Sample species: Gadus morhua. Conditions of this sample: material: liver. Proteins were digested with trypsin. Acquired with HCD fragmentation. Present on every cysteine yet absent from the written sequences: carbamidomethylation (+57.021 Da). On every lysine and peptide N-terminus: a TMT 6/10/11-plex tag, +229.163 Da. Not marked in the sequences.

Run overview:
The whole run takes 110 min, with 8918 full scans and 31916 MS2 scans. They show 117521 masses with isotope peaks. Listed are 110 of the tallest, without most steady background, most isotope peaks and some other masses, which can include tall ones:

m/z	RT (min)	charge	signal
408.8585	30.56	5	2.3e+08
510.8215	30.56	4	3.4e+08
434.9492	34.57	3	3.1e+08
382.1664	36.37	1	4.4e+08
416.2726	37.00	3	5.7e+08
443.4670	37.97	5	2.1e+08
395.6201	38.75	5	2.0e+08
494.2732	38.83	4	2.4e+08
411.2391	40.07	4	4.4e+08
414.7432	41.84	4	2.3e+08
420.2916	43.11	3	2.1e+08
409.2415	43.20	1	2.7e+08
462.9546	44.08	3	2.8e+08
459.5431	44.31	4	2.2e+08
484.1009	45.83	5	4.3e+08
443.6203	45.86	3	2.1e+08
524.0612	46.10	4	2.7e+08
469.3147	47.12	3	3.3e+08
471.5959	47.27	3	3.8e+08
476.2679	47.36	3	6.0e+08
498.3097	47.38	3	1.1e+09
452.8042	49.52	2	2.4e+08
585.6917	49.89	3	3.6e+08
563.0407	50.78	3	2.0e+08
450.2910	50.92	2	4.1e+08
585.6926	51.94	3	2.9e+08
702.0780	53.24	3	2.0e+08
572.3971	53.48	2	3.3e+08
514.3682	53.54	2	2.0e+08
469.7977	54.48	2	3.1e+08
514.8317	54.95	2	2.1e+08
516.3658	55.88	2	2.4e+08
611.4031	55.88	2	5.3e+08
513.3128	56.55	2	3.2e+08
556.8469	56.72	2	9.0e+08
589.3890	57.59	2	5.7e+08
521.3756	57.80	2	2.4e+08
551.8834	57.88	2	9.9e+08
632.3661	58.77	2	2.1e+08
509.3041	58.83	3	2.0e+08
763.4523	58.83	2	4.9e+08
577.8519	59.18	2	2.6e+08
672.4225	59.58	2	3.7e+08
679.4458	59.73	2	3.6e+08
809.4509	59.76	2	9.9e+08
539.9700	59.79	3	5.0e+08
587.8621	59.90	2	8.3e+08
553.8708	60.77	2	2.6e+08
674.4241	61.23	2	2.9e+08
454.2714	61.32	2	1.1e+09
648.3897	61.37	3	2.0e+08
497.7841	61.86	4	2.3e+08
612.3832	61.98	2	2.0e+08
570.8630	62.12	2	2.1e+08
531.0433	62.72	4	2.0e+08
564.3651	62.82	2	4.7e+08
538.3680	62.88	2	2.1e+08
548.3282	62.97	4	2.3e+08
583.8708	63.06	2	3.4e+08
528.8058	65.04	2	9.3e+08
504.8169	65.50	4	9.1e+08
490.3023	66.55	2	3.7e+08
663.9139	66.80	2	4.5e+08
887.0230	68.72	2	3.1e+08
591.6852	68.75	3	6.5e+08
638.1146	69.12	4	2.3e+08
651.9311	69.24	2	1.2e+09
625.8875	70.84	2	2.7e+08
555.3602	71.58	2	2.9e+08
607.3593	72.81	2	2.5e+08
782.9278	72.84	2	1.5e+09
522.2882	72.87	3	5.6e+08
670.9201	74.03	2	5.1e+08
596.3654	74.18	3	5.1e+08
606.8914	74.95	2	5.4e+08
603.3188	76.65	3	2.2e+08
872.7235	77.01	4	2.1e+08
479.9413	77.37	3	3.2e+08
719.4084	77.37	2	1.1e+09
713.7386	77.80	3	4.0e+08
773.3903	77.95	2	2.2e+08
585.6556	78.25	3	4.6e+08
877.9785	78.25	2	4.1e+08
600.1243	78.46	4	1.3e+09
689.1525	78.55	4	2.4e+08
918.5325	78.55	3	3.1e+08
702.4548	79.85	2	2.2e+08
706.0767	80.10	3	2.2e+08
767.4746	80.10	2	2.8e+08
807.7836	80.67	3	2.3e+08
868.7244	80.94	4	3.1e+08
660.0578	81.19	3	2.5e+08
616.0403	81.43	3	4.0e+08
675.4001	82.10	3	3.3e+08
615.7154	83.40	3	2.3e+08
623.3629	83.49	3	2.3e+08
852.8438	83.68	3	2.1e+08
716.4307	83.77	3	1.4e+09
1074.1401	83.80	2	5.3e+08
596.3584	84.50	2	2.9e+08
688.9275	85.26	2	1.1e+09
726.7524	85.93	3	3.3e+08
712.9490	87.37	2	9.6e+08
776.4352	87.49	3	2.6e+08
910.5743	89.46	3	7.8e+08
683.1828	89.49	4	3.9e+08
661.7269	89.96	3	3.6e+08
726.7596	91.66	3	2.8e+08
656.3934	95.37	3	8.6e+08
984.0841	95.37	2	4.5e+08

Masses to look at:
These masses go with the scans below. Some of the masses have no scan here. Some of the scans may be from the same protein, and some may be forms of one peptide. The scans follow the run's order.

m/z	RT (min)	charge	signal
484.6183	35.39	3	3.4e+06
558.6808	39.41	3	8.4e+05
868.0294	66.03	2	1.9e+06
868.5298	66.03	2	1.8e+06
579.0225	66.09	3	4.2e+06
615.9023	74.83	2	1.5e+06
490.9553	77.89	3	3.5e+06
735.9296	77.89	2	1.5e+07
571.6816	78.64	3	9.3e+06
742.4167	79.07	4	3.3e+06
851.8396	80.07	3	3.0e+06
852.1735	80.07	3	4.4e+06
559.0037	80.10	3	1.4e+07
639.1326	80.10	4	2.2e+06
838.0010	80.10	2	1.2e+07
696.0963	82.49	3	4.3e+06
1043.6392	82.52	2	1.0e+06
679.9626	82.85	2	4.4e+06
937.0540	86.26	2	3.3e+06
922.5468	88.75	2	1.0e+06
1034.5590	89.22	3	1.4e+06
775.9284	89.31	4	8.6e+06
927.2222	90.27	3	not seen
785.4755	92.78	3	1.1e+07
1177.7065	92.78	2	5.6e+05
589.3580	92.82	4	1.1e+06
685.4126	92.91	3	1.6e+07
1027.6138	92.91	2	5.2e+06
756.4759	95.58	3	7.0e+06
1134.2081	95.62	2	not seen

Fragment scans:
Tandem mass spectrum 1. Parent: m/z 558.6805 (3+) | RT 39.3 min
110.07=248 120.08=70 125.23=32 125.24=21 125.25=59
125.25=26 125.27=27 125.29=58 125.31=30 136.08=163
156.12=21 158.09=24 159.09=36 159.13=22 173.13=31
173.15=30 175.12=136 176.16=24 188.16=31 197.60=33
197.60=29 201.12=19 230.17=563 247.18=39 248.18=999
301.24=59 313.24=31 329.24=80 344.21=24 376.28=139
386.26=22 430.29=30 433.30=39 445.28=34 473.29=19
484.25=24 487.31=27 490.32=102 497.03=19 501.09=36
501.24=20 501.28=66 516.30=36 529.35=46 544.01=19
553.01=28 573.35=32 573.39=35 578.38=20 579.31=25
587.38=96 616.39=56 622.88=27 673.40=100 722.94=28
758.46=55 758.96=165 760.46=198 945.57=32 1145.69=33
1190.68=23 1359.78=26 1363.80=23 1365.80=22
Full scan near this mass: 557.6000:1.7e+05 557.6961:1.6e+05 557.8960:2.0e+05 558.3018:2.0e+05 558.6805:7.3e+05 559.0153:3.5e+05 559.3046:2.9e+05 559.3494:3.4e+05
Proposed sequence: VTVSISKPTQR (0.99)
Peak labels:
- y1-NH3, 158.09
- y1, 175.12
- cleaved tag, 230.17
- a1, 301.24
- b1, 329.24
- b2, 430.29
- y6++, 473.29
- y4-NH3, 484.25
- y4, 501.28
- b3, 529.35
- y8++, 573.35
- b7-H2O++, 578.38
- b7++, 587.38
- b4, 616.39
- y9++, 622.88
- y10++, 673.40
- y6, 945.57
- y8, 1145.69

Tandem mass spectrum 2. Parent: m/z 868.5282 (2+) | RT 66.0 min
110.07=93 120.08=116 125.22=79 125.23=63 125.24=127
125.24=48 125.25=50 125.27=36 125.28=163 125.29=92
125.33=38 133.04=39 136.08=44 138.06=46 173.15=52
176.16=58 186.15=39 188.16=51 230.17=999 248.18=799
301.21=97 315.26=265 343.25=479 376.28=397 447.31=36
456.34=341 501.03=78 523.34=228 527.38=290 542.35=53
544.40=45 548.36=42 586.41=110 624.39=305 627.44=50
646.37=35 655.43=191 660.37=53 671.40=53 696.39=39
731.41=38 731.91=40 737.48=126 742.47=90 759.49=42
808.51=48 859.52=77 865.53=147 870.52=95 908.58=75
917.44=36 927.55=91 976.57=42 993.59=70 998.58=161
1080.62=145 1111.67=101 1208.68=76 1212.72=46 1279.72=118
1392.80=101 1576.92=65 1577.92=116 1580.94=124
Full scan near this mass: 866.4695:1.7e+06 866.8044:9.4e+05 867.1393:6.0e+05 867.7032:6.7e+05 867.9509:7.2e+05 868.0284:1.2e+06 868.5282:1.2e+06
Proposed sequence: ILAQSQGAITFK at M+1 (0.99)
Peak labels:
- F immonium, 120.08
- cleaved tag, 230.17
- a1, 315.26
- b1, 343.25
- y1, 376.28
- b2, 456.34
- y2, 523.34
- b3, 527.38
- y3, 624.39
- a4, 627.44
- b4, 655.43
- y4, 737.48
- b5, 742.47
- y5, 808.51
- precursor-NH3++, 859.52
- y6, 865.53
- b6, 870.52
- b7, 927.55
- y7-NH3, 976.57
- y7, 993.59
- b8, 998.58
- y8, 1080.62
- b9, 1111.67
- y9, 1208.68
- b10, 1212.72
- y10, 1279.72
- y11, 1392.80

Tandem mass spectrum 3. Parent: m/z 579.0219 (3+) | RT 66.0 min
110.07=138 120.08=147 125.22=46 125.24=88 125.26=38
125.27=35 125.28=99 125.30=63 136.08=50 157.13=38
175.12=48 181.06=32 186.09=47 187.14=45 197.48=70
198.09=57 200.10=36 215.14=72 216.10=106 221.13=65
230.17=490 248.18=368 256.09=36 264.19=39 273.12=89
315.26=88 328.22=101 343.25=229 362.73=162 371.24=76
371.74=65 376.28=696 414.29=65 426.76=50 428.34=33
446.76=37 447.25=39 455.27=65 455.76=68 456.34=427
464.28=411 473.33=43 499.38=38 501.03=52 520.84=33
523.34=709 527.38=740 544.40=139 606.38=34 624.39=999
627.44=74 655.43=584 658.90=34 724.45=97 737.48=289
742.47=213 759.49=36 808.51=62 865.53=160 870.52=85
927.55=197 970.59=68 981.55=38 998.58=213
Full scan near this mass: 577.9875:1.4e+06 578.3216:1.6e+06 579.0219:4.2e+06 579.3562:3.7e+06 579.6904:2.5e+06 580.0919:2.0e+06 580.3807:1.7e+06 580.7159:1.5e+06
Proposed sequence: ILAQSQGAITFK (0.99)
Peak labels:
- F immonium, 120.08
- QG internal, 186.09
- IT-CO internal, 187.14
- QS-H2O internal, 198.09
- AQ internal, 200.10
- IT internal, 215.14
- QS internal, 216.10
- cleaved tag, 230.17
- SQG internal, 273.12
- a1, 315.26
- b1, 343.25
- y1, 376.28
- a2, 428.34
- b2, 456.34
- a3, 499.38
- y2, 523.34
- b3, 527.38
- y3-H2O, 606.38
- y3, 624.39
- a4, 627.44
- b4, 655.43
- b5-H2O, 724.45
- y4, 737.48
- b5, 742.47
- y5, 808.51
- y6, 865.53
- b6, 870.52
- b7, 927.55
- a8, 970.59
- b8-NH3, 981.55
- b8, 998.58

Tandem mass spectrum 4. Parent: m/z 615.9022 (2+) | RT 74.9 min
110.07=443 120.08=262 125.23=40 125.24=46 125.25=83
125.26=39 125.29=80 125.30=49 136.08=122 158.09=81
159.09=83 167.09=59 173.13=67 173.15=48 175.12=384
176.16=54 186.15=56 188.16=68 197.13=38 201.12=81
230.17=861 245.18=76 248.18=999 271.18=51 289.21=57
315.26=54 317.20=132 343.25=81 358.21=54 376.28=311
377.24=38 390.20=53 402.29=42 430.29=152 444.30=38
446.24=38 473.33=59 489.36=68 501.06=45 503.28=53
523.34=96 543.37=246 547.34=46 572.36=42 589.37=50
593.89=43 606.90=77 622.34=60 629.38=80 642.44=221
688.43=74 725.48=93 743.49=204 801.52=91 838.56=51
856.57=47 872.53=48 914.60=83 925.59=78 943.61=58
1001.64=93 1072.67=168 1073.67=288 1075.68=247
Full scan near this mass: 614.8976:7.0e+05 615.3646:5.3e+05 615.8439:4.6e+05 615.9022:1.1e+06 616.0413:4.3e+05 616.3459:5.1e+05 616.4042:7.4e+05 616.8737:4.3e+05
Proposed sequence: SLLVTLSLR (0.99)
Peak labels:
- y1-NH3, 158.09
- y1, 175.12
- cleaved tag, 230.17
- y2-NH3, 271.18
- a1, 289.21
- b1, 317.20
- y3-NH3, 358.21
- a2, 402.29
- b2, 430.29
- b3, 543.37
- y5, 589.37
- precursor-H2O++, 606.90
- b4, 642.44
- y6, 688.43
- b5-H2O, 725.48
- b5, 743.49
- y7, 801.52
- b6-H2O, 838.56
- b6, 856.57
- y8, 914.60
- b7-H2O, 925.59
- b7, 943.61

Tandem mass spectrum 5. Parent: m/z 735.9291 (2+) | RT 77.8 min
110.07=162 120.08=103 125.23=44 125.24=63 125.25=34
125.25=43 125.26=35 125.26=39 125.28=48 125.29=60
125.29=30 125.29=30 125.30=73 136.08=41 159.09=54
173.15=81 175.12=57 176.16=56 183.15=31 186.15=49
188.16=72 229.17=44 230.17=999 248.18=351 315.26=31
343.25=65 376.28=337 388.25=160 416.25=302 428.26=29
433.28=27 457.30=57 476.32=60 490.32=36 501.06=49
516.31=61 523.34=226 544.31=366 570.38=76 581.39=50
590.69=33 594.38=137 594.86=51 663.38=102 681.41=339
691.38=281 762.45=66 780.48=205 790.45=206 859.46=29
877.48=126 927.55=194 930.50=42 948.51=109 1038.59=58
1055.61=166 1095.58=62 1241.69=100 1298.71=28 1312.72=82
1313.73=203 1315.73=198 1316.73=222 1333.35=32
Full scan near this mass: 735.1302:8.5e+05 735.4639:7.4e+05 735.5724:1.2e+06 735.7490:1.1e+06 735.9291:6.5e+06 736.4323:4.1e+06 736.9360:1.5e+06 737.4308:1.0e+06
Proposed sequence: WQFVSAFK (0.99)
Peak labels:
- F immonium, 120.08
- W immonium, 159.09
- cleaved tag, 230.17
- y1, 376.28
- a1, 388.25
- b1, 416.25
- a2, 516.31
- y2, 523.34
- b2, 544.31
- y3, 594.38
- a3, 663.38
- y4, 681.41
- b3, 691.38
- a4, 762.45
- y5, 780.48
- b4, 790.45
- b5-H2O, 859.46
- b5, 877.48
- y6, 927.55
- b6-H2O, 930.50
- b6, 948.51
- y7-NH3, 1038.59
- y7, 1055.61
- b7, 1095.58

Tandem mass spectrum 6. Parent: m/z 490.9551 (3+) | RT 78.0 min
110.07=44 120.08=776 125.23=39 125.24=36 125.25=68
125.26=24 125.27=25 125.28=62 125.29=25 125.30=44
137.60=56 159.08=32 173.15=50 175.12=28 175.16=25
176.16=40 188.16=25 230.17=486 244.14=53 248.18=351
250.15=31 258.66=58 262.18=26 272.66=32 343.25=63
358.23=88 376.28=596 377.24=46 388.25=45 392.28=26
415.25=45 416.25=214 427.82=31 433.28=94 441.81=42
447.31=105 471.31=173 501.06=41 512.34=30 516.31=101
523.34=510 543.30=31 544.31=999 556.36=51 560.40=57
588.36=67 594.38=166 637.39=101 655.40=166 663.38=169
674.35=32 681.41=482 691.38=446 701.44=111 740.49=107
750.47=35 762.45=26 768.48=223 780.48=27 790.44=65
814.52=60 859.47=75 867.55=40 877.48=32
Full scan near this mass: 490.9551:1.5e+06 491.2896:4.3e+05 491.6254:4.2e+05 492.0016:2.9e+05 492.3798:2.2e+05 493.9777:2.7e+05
The same neutral mass as scan 5, at another charge and at about the same time. Shared peaks include that scan's b3, b4, b5, y1, y2, y3, y4 and y5.
Proposed sequence: WQFVSAFK (0.99)
Peak labels:
- F immonium, 120.08
- SA internal, 159.08
- cleaved tag, 230.17
- y2++, 262.18
- y1, 376.28
- a1, 388.25
- b1, 416.25
- a2, 516.31
- y2, 523.34
- b2, 544.31
- y3, 594.38
- a3, 663.38
- b3-NH3, 674.35
- y4, 681.41
- b3, 691.38
- a4, 762.45
- y5, 780.48
- b4, 790.44
- b5-H2O, 859.47
- b5, 877.48
Looks chimeric with: TGLSLLVIAK (3+, m/z 491.67): y2 447.31, y3 560.40, b4 588.36, b5 701.44, b6 814.52

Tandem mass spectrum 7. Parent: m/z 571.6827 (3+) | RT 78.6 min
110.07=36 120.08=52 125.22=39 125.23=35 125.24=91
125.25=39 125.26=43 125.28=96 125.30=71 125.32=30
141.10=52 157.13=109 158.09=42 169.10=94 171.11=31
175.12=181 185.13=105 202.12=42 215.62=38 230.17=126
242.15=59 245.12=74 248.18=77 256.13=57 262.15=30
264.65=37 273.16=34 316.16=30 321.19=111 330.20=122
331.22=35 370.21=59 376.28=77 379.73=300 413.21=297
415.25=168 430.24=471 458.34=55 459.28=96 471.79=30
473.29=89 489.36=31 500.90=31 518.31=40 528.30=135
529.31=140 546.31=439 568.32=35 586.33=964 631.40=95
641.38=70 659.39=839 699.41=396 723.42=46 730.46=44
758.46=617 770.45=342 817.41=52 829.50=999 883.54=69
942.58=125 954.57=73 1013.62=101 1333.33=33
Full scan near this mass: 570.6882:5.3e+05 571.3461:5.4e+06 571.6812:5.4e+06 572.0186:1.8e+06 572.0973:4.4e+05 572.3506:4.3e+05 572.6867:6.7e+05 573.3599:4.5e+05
Proposed sequence: TQSLVALALGVPASR at M+1 (0.99)
Peak labels:
- PA-CO internal, 141.10
- AL-CO internal, 157.13
- y1-NH3, 158.09
- PA internal, 169.10
- VA internal, 171.11
- y1, 175.12
- AL internal, 185.13
- y4++, 215.62
- cleaved tag, 230.17
- ALG internal, 242.15
- y2-NH3, 245.12
- PAS internal, 256.13
- y2, 262.15
- y3-NH3, 316.16
- b1, 331.22
- y4-NH3, 413.21
- y4, 430.24
- b2, 459.28
- a3, 518.31
- b3-H2O, 528.30
- y5, 529.31
- b3, 546.31
- y6-H2O, 568.32
- y6, 586.33
- a4, 631.40
- b4-H2O, 641.38
- b4, 659.39
- y7, 699.41
- a5, 730.46
- b5, 758.46
- y8, 770.45
- b6, 829.50
- y9, 883.54
- b7, 942.58
- y10, 954.57
- b8, 1013.62

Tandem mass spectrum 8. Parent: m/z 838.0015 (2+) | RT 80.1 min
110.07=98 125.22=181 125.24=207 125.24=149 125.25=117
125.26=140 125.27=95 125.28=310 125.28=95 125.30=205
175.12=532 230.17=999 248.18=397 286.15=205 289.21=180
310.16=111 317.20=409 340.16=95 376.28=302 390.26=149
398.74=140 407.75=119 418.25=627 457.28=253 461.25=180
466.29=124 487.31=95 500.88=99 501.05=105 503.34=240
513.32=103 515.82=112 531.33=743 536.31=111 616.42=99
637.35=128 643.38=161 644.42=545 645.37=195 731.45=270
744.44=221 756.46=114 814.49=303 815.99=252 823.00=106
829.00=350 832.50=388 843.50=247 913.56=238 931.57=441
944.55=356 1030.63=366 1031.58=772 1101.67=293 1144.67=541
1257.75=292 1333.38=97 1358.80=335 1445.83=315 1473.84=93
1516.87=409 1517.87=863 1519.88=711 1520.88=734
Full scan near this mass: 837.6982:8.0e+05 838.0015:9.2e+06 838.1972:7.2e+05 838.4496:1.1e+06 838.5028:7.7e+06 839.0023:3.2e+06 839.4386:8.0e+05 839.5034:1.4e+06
Proposed sequence: STLLSTVVALSAQR (0.99)
Peak labels:
- y1, 175.12
- cleaved tag, 230.17
- y2-NH3, 286.15
- a1, 289.21
- b1, 317.20
- a2, 390.26
- b2, 418.25
- y4, 461.25
- a3, 503.34
- b3-H2O, 513.32
- b3, 531.33
- a4, 616.42
- b4, 644.42
- y6, 645.37
- b5, 731.45
- y7, 744.44
- b6-H2O, 814.49
- precursor-H2O++, 829.00
- b6, 832.50
- y8, 843.50
- b7-H2O, 913.56
- b7, 931.57
- y9, 944.55
- b8, 1030.63
- y10, 1031.58
- b9, 1101.67
- y11, 1144.67
- y12, 1257.75
- y13, 1358.80

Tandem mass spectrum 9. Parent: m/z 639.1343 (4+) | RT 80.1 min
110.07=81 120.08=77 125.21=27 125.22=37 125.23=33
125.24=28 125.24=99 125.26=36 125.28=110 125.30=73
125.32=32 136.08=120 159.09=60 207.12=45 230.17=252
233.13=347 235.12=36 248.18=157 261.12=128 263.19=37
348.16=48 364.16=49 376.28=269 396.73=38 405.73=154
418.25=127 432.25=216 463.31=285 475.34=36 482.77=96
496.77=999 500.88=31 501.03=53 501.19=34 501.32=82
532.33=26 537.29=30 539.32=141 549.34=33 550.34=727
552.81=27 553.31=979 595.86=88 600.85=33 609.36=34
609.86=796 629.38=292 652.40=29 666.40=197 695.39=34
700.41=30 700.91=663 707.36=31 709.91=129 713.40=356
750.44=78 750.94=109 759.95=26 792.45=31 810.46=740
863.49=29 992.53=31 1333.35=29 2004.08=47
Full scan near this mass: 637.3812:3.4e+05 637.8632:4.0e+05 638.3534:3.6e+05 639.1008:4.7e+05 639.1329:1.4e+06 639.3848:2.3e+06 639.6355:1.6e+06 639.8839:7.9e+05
Proposed sequence: TAVQPHEILLSVLIPYSSK (0.99)
Peak labels:
- H immonium, 110.07
- Y immonium, 136.08
- PH-CO internal, 207.12
- cleaved tag, 230.17
- PY-CO internal, 233.13
- PH internal, 235.12
- PY internal, 261.12
- PYS internal, 348.16
- PHE internal, 364.16
- y1, 376.28
- y5-H2O++, 396.73
- y5++, 405.73
- b6++, 432.25
- y2, 463.31
- b7++, 496.77
- b3, 501.32
- y3-H2O, 532.33
- y3, 550.34
- b8++, 553.31
- b9-H2O++, 600.85
- b9++, 609.86
- b4, 629.38
- b10++, 666.40
- y4-H2O, 695.39
- b11-H2O++, 700.91
- b11++, 709.91
- y4, 713.40
- b12-H2O++, 750.44
- b12-H2O++ 13C, 750.94
- y5-H2O, 792.45
- y5, 810.46
- b6, 863.49
- b7, 992.53

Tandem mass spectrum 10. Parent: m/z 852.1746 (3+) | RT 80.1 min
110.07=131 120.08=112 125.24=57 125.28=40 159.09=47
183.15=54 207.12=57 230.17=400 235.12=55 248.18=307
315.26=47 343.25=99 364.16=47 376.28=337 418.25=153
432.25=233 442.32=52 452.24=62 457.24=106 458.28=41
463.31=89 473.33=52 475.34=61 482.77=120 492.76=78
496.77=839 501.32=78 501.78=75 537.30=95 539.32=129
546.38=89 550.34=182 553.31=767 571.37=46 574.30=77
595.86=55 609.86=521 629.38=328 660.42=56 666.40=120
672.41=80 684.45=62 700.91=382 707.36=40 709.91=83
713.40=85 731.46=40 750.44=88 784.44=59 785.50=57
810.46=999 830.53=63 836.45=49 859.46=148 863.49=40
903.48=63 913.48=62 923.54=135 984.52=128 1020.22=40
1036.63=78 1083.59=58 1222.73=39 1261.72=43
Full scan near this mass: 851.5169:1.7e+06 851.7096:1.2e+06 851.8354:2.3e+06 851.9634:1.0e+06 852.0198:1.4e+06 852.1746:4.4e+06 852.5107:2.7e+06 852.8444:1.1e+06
Proposed sequence: TAVQPHEILLSVLIPYSSK at M+1 (0.99)
Peak labels:
- H immonium, 110.07
- PH-CO internal, 207.12
- cleaved tag, 230.17
- PH internal, 235.12
- PHE internal, 364.16
- y1, 376.28
- b6++, 432.25
- y2, 463.31
- a3, 473.33
- b7++, 496.77
- b3, 501.32
- y3, 550.34
- b8++, 553.31
- b9++, 609.86
- b4, 629.38
- b10++, 666.40
- b11-H2O++, 700.91
- b11++, 709.91
- y4, 713.40
- b12-H2O++, 750.44
- y5, 810.46
- b6, 863.49
- y6, 923.54
- y7, 1036.63
- y9, 1222.73

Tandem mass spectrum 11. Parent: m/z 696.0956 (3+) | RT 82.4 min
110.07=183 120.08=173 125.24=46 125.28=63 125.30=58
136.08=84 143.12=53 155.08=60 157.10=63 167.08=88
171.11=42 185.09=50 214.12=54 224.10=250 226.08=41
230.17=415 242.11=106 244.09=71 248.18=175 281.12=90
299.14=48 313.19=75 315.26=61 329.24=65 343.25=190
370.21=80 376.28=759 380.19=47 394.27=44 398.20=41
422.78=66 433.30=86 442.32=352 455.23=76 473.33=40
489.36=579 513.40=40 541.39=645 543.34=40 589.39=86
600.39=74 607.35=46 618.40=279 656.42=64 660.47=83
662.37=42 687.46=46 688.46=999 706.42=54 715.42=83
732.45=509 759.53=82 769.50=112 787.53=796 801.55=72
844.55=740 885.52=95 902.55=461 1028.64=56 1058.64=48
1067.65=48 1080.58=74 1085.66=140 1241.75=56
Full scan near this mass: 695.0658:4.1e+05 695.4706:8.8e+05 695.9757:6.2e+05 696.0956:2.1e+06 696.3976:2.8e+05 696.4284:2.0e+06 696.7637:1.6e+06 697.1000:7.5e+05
Proposed sequence: LVVFVGPSGVGLNELK (0.99)
Peak labels:
- F immonium, 120.08
- GL-CO internal, 143.12
- GP internal, 155.08
- VG internal, 157.10
- PS-H2O internal, 167.08
- GL internal, 171.11
- PS internal, 185.09
- GVG internal, 214.12
- GPS-H2O internal, 224.10
- NE-H2O internal, 226.08
- cleaved tag, 230.17
- GPS internal, 242.11
- NE internal, 244.09
- GPSG internal, 299.14
- a1, 315.26
- b1, 343.25
- y1, 376.28
- PSGVG internal, 398.20
- b2, 442.32
- y2, 489.36
- a3, 513.40
- b3, 541.39
- y3-H2O, 600.39
- y3, 618.40
- a4, 660.47
- b4, 688.46
- y4-NH3, 715.42
- y4, 732.45
- a5, 759.53
- b5, 787.53
- b6, 844.55
- y6-NH3, 885.52
- y6, 902.55
- b8, 1028.64
- y8, 1058.64
- b9-H2O, 1067.65
- b9, 1085.66
- b11, 1241.75
Looks chimeric with: LAELLHVPVYLYGAAAR (3+, m/z 695.74): b3 543.34, b4 656.42, b5 769.50, y10 1080.58

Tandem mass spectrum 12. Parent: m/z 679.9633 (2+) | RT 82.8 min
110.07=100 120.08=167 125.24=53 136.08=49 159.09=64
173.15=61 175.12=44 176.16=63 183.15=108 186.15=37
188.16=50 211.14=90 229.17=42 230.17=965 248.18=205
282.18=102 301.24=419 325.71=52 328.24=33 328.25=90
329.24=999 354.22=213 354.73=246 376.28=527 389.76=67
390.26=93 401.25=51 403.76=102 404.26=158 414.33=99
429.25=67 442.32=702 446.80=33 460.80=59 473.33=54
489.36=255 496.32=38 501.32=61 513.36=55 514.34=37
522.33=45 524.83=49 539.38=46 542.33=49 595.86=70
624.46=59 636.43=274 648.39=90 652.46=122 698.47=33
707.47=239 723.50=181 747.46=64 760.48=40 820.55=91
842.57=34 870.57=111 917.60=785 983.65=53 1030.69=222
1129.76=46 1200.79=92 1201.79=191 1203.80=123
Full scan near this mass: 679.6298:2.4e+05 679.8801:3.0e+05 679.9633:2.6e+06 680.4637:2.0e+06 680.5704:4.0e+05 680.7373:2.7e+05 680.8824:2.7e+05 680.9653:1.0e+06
Proposed sequence: VLPLAFLK (0.99)
Peak labels:
- F immonium, 120.08
- LP-CO internal, 183.15
- LP internal, 211.14
- cleaved tag, 230.17
- PLA internal, 282.18
- a1, 301.24
- b1, 329.24
- y1, 376.28
- a2, 414.33
- PLAF internal, 429.25
- b2, 442.32
- y2, 489.36
- b3, 539.38
- PLAFL internal, 542.33
- a4, 624.46
- y3, 636.43
- b4, 652.46
- y4, 707.47
- b5, 723.50
- y5, 820.55
- a6, 842.57
- b6, 870.57
- y6, 917.60
- b7, 983.65
- y7, 1030.69

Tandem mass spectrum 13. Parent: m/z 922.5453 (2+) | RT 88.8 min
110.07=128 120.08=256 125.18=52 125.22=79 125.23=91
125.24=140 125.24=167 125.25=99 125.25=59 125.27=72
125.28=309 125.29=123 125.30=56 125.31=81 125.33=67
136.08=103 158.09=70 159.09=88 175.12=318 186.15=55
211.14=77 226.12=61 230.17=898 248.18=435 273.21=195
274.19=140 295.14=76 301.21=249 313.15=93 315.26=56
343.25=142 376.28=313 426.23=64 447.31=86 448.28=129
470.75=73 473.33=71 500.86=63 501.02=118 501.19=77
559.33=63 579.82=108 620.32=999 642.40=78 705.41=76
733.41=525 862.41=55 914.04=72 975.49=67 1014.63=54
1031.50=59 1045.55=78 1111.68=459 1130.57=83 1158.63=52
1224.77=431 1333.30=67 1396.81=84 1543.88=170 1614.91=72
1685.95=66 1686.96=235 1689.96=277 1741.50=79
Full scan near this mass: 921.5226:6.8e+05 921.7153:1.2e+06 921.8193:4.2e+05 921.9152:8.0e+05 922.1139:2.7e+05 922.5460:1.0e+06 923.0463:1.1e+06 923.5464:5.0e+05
Proposed sequence: AFGDIPSQLVVSLLR (0.99)
Peak labels:
- F immonium, 120.08
- y1-NH3, 158.09
- y1, 175.12
- IP internal, 211.14
- cleaved tag, 230.17
- a1, 273.21
- PSQ-H2O internal, 295.14
- b1, 301.21
- PSQ internal, 313.15
- IPSQ internal, 426.23
- b2, 448.28
- b4, 620.32
- a5, 705.41
- b5, 733.41
- precursor-NH3++, 914.04
- y9, 1014.63
- b8, 1045.55
- y10, 1111.68
- b9, 1158.63
- y11, 1224.77
- y13, 1396.81
- y14, 1543.88

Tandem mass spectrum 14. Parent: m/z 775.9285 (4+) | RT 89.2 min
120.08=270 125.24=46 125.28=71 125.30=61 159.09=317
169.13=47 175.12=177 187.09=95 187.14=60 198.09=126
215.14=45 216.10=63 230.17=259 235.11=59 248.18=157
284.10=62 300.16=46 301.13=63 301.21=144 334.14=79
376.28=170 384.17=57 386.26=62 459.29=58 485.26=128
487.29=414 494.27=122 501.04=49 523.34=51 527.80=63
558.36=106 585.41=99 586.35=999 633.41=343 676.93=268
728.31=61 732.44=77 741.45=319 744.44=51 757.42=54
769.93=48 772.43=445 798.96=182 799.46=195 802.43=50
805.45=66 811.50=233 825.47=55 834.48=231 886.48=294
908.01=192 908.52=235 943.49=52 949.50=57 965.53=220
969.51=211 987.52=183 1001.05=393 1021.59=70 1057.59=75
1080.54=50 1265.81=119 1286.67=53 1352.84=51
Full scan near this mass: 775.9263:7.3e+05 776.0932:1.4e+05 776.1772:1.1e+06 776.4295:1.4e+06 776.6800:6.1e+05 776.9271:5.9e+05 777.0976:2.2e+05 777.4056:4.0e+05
Proposed sequence: AWVWNTLADFADESPKPELLAIR (0.99)
Peak labels:
- F immonium, 120.08
- W immonium, 159.09
- y1, 175.12
- TL-CO internal, 187.14
- NT-H2O internal, 198.09
- TL internal, 215.14
- NT internal, 216.10
- cleaved tag, 230.17
- LAD internal, 300.16
- WN internal, 301.13
- b1, 301.21
- ADF internal, 334.14
- a2, 459.29
- b2, 487.29
- a3, 558.36
- y5, 585.41
- b3, 586.35
- y9++, 633.41
- y10++, 676.93
- y11-H2O++, 732.44
- y11++, 741.45
- a4, 744.44
- b4, 772.43
- y12++, 798.96
- y12++ 13C, 799.46
- y7, 811.50
- y13-H2O++, 825.47
- y13++, 834.48
- b5, 886.48
- y14++, 908.01
- y14++ 13C, 908.52
- y15++, 965.53
- b6-H2O, 969.51
- b6, 987.52
- y16++, 1001.05
- y17++, 1057.59
- y9, 1265.81
- b9, 1286.67
- y10, 1352.84

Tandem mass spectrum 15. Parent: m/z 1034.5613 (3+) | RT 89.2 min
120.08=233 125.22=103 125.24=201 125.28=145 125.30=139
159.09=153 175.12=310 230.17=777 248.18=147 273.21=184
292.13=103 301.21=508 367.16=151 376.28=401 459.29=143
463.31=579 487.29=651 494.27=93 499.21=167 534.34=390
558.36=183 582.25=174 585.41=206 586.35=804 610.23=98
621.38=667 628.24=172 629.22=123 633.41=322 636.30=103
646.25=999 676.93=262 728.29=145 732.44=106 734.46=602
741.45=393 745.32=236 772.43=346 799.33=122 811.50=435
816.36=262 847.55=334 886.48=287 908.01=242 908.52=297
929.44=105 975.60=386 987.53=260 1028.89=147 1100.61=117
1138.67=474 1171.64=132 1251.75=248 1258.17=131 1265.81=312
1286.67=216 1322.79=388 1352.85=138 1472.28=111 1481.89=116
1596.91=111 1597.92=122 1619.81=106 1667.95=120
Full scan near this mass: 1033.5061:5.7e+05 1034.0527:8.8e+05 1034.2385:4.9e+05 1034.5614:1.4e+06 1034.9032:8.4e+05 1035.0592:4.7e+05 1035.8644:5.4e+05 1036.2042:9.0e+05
Proposed sequence: AWVWNTLADFADESPKPELLAIR at M+1 (0.90)
Peak labels:
- F immonium, 120.08
- W immonium, 159.09
- y1, 175.12
- cleaved tag, 230.17
- a1, 273.21
- b1, 301.21
- a2, 459.29
- b2, 487.29
- a3, 558.36
- y5, 585.41
- b3, 586.35
- y9++, 633.41
- y10++, 676.93
- y11-H2O++, 732.44
- y11++, 741.45
- b4, 772.43
- y7, 811.50
- b5, 886.48
- y14++, 908.01
- y14++ 13C, 908.52
- b6, 987.53
- b7, 1100.61
- b8, 1171.64
- y20++, 1258.17
- y9, 1265.81
- b9, 1286.67
- y10, 1352.85
- y11, 1481.89
- y12, 1596.91
- y12 13C, 1597.92
- b12, 1619.81
- y13, 1667.95

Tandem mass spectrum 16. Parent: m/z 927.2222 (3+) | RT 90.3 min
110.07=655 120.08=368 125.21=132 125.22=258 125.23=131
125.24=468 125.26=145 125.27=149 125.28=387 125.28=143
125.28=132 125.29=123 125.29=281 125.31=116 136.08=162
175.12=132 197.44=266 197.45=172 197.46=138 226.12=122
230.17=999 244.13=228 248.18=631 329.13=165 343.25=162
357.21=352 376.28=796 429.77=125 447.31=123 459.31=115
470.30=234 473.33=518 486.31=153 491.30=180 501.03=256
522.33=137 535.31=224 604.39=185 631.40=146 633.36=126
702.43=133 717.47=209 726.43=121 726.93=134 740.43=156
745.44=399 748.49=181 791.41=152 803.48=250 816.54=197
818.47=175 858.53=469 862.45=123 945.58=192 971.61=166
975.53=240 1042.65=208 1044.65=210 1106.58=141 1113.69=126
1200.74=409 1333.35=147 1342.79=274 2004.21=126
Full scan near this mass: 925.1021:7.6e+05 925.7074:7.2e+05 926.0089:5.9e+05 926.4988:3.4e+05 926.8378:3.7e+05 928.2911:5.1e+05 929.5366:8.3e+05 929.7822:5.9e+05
Proposed sequence: GFTPLILAATAGHVGVVEVLLDK at M+1 (0.99)
Peak labels:
- H immonium, 110.07
- F immonium, 120.08
- AAT-H2O internal, 226.12
- cleaved tag, 230.17
- AAT internal, 244.13
- LAAT internal, 357.21
- y1, 376.28
- y2, 491.30
- b3, 535.31
- y3, 604.39
- y4, 717.47
- b13++, 740.43
- b5, 745.44
- y5, 816.54
- b15++, 818.47
- b6, 858.53
- y6, 945.58
- b7, 971.61
- b8, 1042.65
- y7, 1044.65
- b9, 1113.69
- y9, 1200.74
- b12, 1342.79

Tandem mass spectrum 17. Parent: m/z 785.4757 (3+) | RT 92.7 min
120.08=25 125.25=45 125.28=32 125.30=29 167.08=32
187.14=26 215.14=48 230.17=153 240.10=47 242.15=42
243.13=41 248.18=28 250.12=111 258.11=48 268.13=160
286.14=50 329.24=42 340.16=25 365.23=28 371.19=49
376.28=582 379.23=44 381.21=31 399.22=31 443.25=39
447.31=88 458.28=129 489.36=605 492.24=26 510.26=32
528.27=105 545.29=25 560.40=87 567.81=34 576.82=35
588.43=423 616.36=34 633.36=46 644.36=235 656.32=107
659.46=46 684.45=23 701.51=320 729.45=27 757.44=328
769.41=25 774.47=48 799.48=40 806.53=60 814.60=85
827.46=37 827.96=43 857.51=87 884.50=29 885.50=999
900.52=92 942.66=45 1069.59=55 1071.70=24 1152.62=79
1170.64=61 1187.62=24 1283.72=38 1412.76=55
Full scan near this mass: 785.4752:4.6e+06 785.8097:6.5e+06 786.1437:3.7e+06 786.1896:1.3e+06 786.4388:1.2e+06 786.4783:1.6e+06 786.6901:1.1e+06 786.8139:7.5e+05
Proposed sequence: VEWLQPSTLEQLLVLK (0.99)
Peak labels:
- TL-CO internal, 187.14
- TL internal, 215.14
- cleaved tag, 230.17
- EQ-H2O internal, 240.10
- LQ internal, 242.15
- LE internal, 243.13
- EQ internal, 258.11
- PST-H2O internal, 268.13
- PST internal, 286.14
- b1, 329.24
- LEQ internal, 371.19
- y1, 376.28
- PSTL internal, 399.22
- b2, 458.28
- y2, 489.36
- PSTLE internal, 528.27
- y3, 588.43
- a3, 616.36
- b3, 644.36
- PSTLEQ internal, 656.32
- y4, 701.51
- a4, 729.45
- b4, 757.44
- y5, 814.60
- a5, 857.51
- b5, 885.50
- y6, 942.66
- b7, 1069.59
- y7, 1071.70
- b8-H2O, 1152.62
- b8, 1170.64
- b9, 1283.72
- b10, 1412.76

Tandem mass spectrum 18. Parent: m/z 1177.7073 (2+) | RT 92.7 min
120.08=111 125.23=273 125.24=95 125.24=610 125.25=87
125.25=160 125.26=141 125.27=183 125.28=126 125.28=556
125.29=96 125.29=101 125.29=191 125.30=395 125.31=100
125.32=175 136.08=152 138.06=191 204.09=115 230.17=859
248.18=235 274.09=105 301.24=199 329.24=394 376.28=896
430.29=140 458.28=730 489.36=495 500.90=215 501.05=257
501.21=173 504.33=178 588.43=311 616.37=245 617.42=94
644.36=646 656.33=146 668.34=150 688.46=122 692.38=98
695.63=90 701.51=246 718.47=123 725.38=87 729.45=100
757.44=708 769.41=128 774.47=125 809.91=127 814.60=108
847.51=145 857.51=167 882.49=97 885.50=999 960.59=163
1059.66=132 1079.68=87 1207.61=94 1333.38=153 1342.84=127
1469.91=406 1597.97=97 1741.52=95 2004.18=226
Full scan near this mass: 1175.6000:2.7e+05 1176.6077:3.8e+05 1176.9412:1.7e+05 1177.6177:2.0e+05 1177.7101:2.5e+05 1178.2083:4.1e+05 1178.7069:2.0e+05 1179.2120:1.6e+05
The same neutral mass as scan 17, in a different charge state and at about the same time. The peaks in common include that scan's b3, b4, b5, y1, y2, y3, y4 and y5.
Proposed sequence: VEWLQPSTLEQLLVLK (0.99)
Peak labels:
- cleaved tag, 230.17
- a1, 301.24
- b1, 329.24
- y1, 376.28
- a2, 430.29
- b2, 458.28
- y2, 489.36
- y3, 588.43
- a3, 616.37
- b3, 644.36
- PSTLEQ internal, 656.33
- y4, 701.51
- a4, 729.45
- b4, 757.44
- y5, 814.60
- a5, 857.51
- b5, 885.50
- y11, 1469.91
- y12, 1597.97

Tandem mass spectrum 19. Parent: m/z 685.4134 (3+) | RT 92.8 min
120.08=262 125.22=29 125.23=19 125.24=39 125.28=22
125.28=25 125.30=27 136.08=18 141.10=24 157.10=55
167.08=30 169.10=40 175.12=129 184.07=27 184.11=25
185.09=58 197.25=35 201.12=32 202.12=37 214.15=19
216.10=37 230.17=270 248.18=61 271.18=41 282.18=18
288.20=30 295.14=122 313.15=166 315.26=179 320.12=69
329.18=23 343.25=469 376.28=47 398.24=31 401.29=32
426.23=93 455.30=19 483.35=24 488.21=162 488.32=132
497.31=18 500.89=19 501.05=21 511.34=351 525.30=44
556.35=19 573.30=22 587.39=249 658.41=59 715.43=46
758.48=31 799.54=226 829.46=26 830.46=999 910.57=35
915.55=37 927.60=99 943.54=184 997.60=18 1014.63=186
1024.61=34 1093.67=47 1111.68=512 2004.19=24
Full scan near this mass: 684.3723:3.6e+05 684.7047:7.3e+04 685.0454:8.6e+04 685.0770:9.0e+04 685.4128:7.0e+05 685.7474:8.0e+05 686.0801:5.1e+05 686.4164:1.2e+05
Compared with scan 13, the neutral mass is about 210.14 Da heavier. Shared peaks include that scan's y1, y9 and y10. Shifted by that mass: that scan's b1 to 511.34 (b3 here), b2 to 658.41 (b4 here), b4 to 830.46 (b6 here), b5 to 943.54 (b7 here).
Proposed sequence: IPAFGDIPSQLVVSLLR (0.99)
Peak labels:
- F immonium, 120.08
- PA-CO internal, 141.10
- PS-CO internal, 157.10
- PS-H2O internal, 167.08
- PA internal, 169.10
- y1, 175.12
- PS internal, 185.09
- SL internal, 201.12
- SQ internal, 216.10
- cleaved tag, 230.17
- y2-NH3, 271.18
- y2, 288.20
- PSQ-H2O internal, 295.14
- PSQ internal, 313.15
- a1, 315.26
- FGD internal, 320.12
- SQL internal, 329.18
- b1, 343.25
- y3, 401.29
- IPSQ internal, 426.23
- y8-H2O++, 455.30
- a3, 483.35
- PAFGD internal, 488.21
- y4, 488.32
- b3, 511.34
- PSQLV internal, 525.30
- y10++, 556.35
- y5, 587.39
- b4, 658.41
- b5, 715.43
- y7, 799.54
- b6, 830.46
- y8-NH3, 910.57
- a7, 915.55
- y8, 927.60
- b7, 943.54
- y9-NH3, 997.60
- y9, 1014.63
- y10-H2O, 1093.67
- y10, 1111.68

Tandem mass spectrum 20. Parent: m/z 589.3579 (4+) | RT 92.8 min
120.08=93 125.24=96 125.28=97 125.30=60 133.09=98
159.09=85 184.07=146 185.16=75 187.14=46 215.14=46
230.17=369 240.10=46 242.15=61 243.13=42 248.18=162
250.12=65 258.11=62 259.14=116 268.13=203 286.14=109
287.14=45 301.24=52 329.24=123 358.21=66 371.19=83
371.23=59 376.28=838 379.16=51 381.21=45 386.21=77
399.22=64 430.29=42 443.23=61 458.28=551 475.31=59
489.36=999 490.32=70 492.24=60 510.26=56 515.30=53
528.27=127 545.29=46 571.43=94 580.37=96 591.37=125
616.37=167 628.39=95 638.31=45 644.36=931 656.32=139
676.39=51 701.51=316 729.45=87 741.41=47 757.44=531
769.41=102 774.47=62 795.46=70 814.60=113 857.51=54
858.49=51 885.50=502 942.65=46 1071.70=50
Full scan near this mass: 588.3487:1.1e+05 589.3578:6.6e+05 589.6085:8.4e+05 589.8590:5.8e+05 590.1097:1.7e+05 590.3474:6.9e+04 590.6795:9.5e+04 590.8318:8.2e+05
The same neutral mass as scan 18, in a different charge state and at about the same time. The peaks in common include that scan's b2, b3, b4, b5, y1, y2, y4 and y5.
Proposed sequence: VEWLQPSTLEQLLVLK (0.99)
Peak labels:
- W immonium, 159.09
- TL-CO internal, 187.14
- TL internal, 215.14
- cleaved tag, 230.17
- EQ-H2O internal, 240.10
- LQ internal, 242.15
- LE internal, 243.13
- EQ internal, 258.11
- PST-H2O internal, 268.13
- PST internal, 286.14
- a1, 301.24
- b1, 329.24
- LEQ internal, 371.19
- y1, 376.28
- PSTL internal, 399.22
- a2, 430.29
- b2, 458.28
- y2, 489.36
- PSTLE internal, 528.27
- a3, 616.37
- b3, 644.36
- PSTLEQ internal, 656.32
- y4, 701.51
- a4, 729.45
- b4, 757.44
- y5, 814.60
- a5, 857.51
- b5, 885.50
- y6, 942.65
- y7, 1071.70

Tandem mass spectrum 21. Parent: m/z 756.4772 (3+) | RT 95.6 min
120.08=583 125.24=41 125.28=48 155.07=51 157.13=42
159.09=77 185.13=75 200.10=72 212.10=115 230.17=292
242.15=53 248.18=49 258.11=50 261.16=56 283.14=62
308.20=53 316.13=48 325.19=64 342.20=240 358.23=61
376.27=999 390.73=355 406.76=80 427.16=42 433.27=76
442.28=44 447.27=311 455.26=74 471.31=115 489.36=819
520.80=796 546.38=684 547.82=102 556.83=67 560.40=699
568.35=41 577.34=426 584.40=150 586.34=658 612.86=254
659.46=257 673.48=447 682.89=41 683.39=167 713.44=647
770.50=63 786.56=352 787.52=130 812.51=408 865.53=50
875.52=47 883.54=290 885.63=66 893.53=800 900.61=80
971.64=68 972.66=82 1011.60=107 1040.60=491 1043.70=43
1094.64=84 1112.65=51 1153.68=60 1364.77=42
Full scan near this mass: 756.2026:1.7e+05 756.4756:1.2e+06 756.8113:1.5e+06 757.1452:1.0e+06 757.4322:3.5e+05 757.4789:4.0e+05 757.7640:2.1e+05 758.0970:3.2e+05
Proposed sequence: AVGEPPLFLAASVLLALK (0.99)
Peak labels:
- F immonium, 120.08
- LA-CO internal, 157.13
- LA internal, 185.13
- cleaved tag, 230.17
- LF internal, 261.16
- PPL internal, 308.20
- y1, 376.27
- PPLF internal, 455.26
- y2, 489.36
- y3, 560.40
- PPLFL internal, 568.35
- b4, 586.34
- y4, 673.48
- b5, 683.39
- y5, 786.56
- a7, 865.53
- b7-H2O, 875.52
- y6, 885.63
- b7, 893.53
- y7, 972.66
- b8, 1040.60
- y8, 1043.70
- b9, 1153.68
- b12-H2O, 1364.77

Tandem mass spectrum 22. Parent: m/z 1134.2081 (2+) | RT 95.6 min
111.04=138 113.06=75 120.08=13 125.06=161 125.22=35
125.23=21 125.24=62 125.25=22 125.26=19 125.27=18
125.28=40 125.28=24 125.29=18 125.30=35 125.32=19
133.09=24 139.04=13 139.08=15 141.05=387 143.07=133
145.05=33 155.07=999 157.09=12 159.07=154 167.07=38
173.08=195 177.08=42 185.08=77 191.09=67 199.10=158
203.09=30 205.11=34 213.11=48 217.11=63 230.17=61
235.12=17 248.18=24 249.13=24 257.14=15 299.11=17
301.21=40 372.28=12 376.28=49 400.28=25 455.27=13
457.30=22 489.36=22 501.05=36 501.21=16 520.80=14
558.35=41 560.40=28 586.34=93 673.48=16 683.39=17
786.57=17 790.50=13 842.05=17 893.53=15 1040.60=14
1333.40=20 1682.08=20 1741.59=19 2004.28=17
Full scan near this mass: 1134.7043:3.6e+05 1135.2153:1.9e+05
The same neutral mass as scan 21, in a different charge state and at about the same time. Shared peaks include scan 21's b5, b7, b8, y1, y2, y3, y4 and y5.
Proposed sequence: AVGEPPLFLAASVLLALK (0.90)
Peak labels:
- F immonium, 120.08
- cleaved tag, 230.17
- b1, 301.21
- a2, 372.28
- y1, 376.28
- b2, 400.28
- b3, 457.30
- y2, 489.36
- a4, 558.35
- y3, 560.40
- b4, 586.34
- y4, 673.48
- b5, 683.39
- y5, 786.57
- b7, 893.53
- b8, 1040.60
- y14, 1682.08

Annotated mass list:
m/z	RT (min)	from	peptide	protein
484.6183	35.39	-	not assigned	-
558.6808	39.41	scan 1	VTVSISKPTQR	K Homology domain-containing protein (A0A8C5FT09)
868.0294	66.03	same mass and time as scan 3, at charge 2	ILAQSQGAITFK	MPP7
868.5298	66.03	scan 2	ILAQSQGAITFK at M+1	MPP7
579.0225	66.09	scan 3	ILAQSQGAITFK	MPP7
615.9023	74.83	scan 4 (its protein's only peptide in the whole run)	SLLVTLSLR	PRMT3 (rests on one peptide)
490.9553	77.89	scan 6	WQFVSAFK	FAD-binding PCMH-type domain-containing protein (A0A8C5B5D8)
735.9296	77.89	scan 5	WQFVSAFK	FAD-binding PCMH-type domain-containing protein (A0A8C5B5D8)
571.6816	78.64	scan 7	TQSLVALALGVPASR at M+1	FAD-binding PCMH-type domain-containing protein (A0A8C5B5D8)
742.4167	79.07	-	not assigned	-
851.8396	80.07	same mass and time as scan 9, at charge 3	TAVQPHEILLSVLIPYSSK	FAD-binding PCMH-type domain-containing protein (A0A8C5B5D8)
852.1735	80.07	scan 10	TAVQPHEILLSVLIPYSSK at M+1	FAD-binding PCMH-type domain-containing protein (A0A8C5B5D8)
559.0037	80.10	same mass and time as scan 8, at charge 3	STLLSTVVALSAQR	FAD-binding PCMH-type domain-containing protein (A0A8C5B5D8)
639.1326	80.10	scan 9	TAVQPHEILLSVLIPYSSK	FAD-binding PCMH-type domain-containing protein (A0A8C5B5D8)
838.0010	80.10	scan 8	STLLSTVVALSAQR	FAD-binding PCMH-type domain-containing protein (A0A8C5B5D8)
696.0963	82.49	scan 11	LVVFVGPSGVGLNELK	MPP7
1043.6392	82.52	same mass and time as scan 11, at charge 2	LVVFVGPSGVGLNELK	MPP7
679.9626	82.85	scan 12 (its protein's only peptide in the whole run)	VLPLAFLK	Threonine aldolase 1 (A0A8C5CVA8) (rests on one peptide)
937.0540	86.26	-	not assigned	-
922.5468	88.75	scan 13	AFGDIPSQLVVSLLR	FAD-binding PCMH-type domain-containing protein (A0A8C5B5D8)
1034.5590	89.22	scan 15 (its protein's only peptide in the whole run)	AWVWNTLADFADESPKPELLAIR at M+1	ranbp1 (rests on one peptide)
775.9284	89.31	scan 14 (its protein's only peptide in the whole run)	AWVWNTLADFADESPKPELLAIR	ranbp1 (rests on one peptide)
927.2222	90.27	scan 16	GFTPLILAATAGHVGVVEVLLDK at M+1	K Homology domain-containing protein (A0A8C5FT09)
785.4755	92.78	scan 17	VEWLQPSTLEQLLVLK	FAD-binding PCMH-type domain-containing protein (A0A8C5B5D8)
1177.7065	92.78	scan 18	VEWLQPSTLEQLLVLK	FAD-binding PCMH-type domain-containing protein (A0A8C5B5D8)
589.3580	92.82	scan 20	VEWLQPSTLEQLLVLK	FAD-binding PCMH-type domain-containing protein (A0A8C5B5D8)
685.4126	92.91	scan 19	IPAFGDIPSQLVVSLLR	FAD-binding PCMH-type domain-containing protein (A0A8C5B5D8)
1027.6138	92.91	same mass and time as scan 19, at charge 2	IPAFGDIPSQLVVSLLR	FAD-binding PCMH-type domain-containing protein (A0A8C5B5D8)
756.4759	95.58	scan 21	AVGEPPLFLAASVLLALK	FAD-binding PCMH-type domain-containing protein (A0A8C5B5D8)
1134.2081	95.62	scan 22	AVGEPPLFLAASVLLALK	FAD-binding PCMH-type domain-containing protein (A0A8C5B5D8)

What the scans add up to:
- Scans 1 and 16: 2 peptides of K Homology domain-containing protein (A0A8C5FT09). These scans cover residues 1153-1175 and 1739-1749 of its 2642 residues.
- Scans 2, 3 and 11: 2 peptides of MAGUK p55 scaffold protein 7a (MPP7, A0A8C5B278). These scans cover residues 204-215 and 370-385 of its 576 residues.
- Scans 5, 6, 7, 8, 9, 10, 13, 17, 18, 19, 20, 21 and 22: 8 peptides of FAD-binding PCMH-type domain-containing protein (A0A8C5B5D8). These scans cover residues 181-196, 338-364, 719-733, 752-765, 1176-1192 and 1205-1222 of its 1274 residues.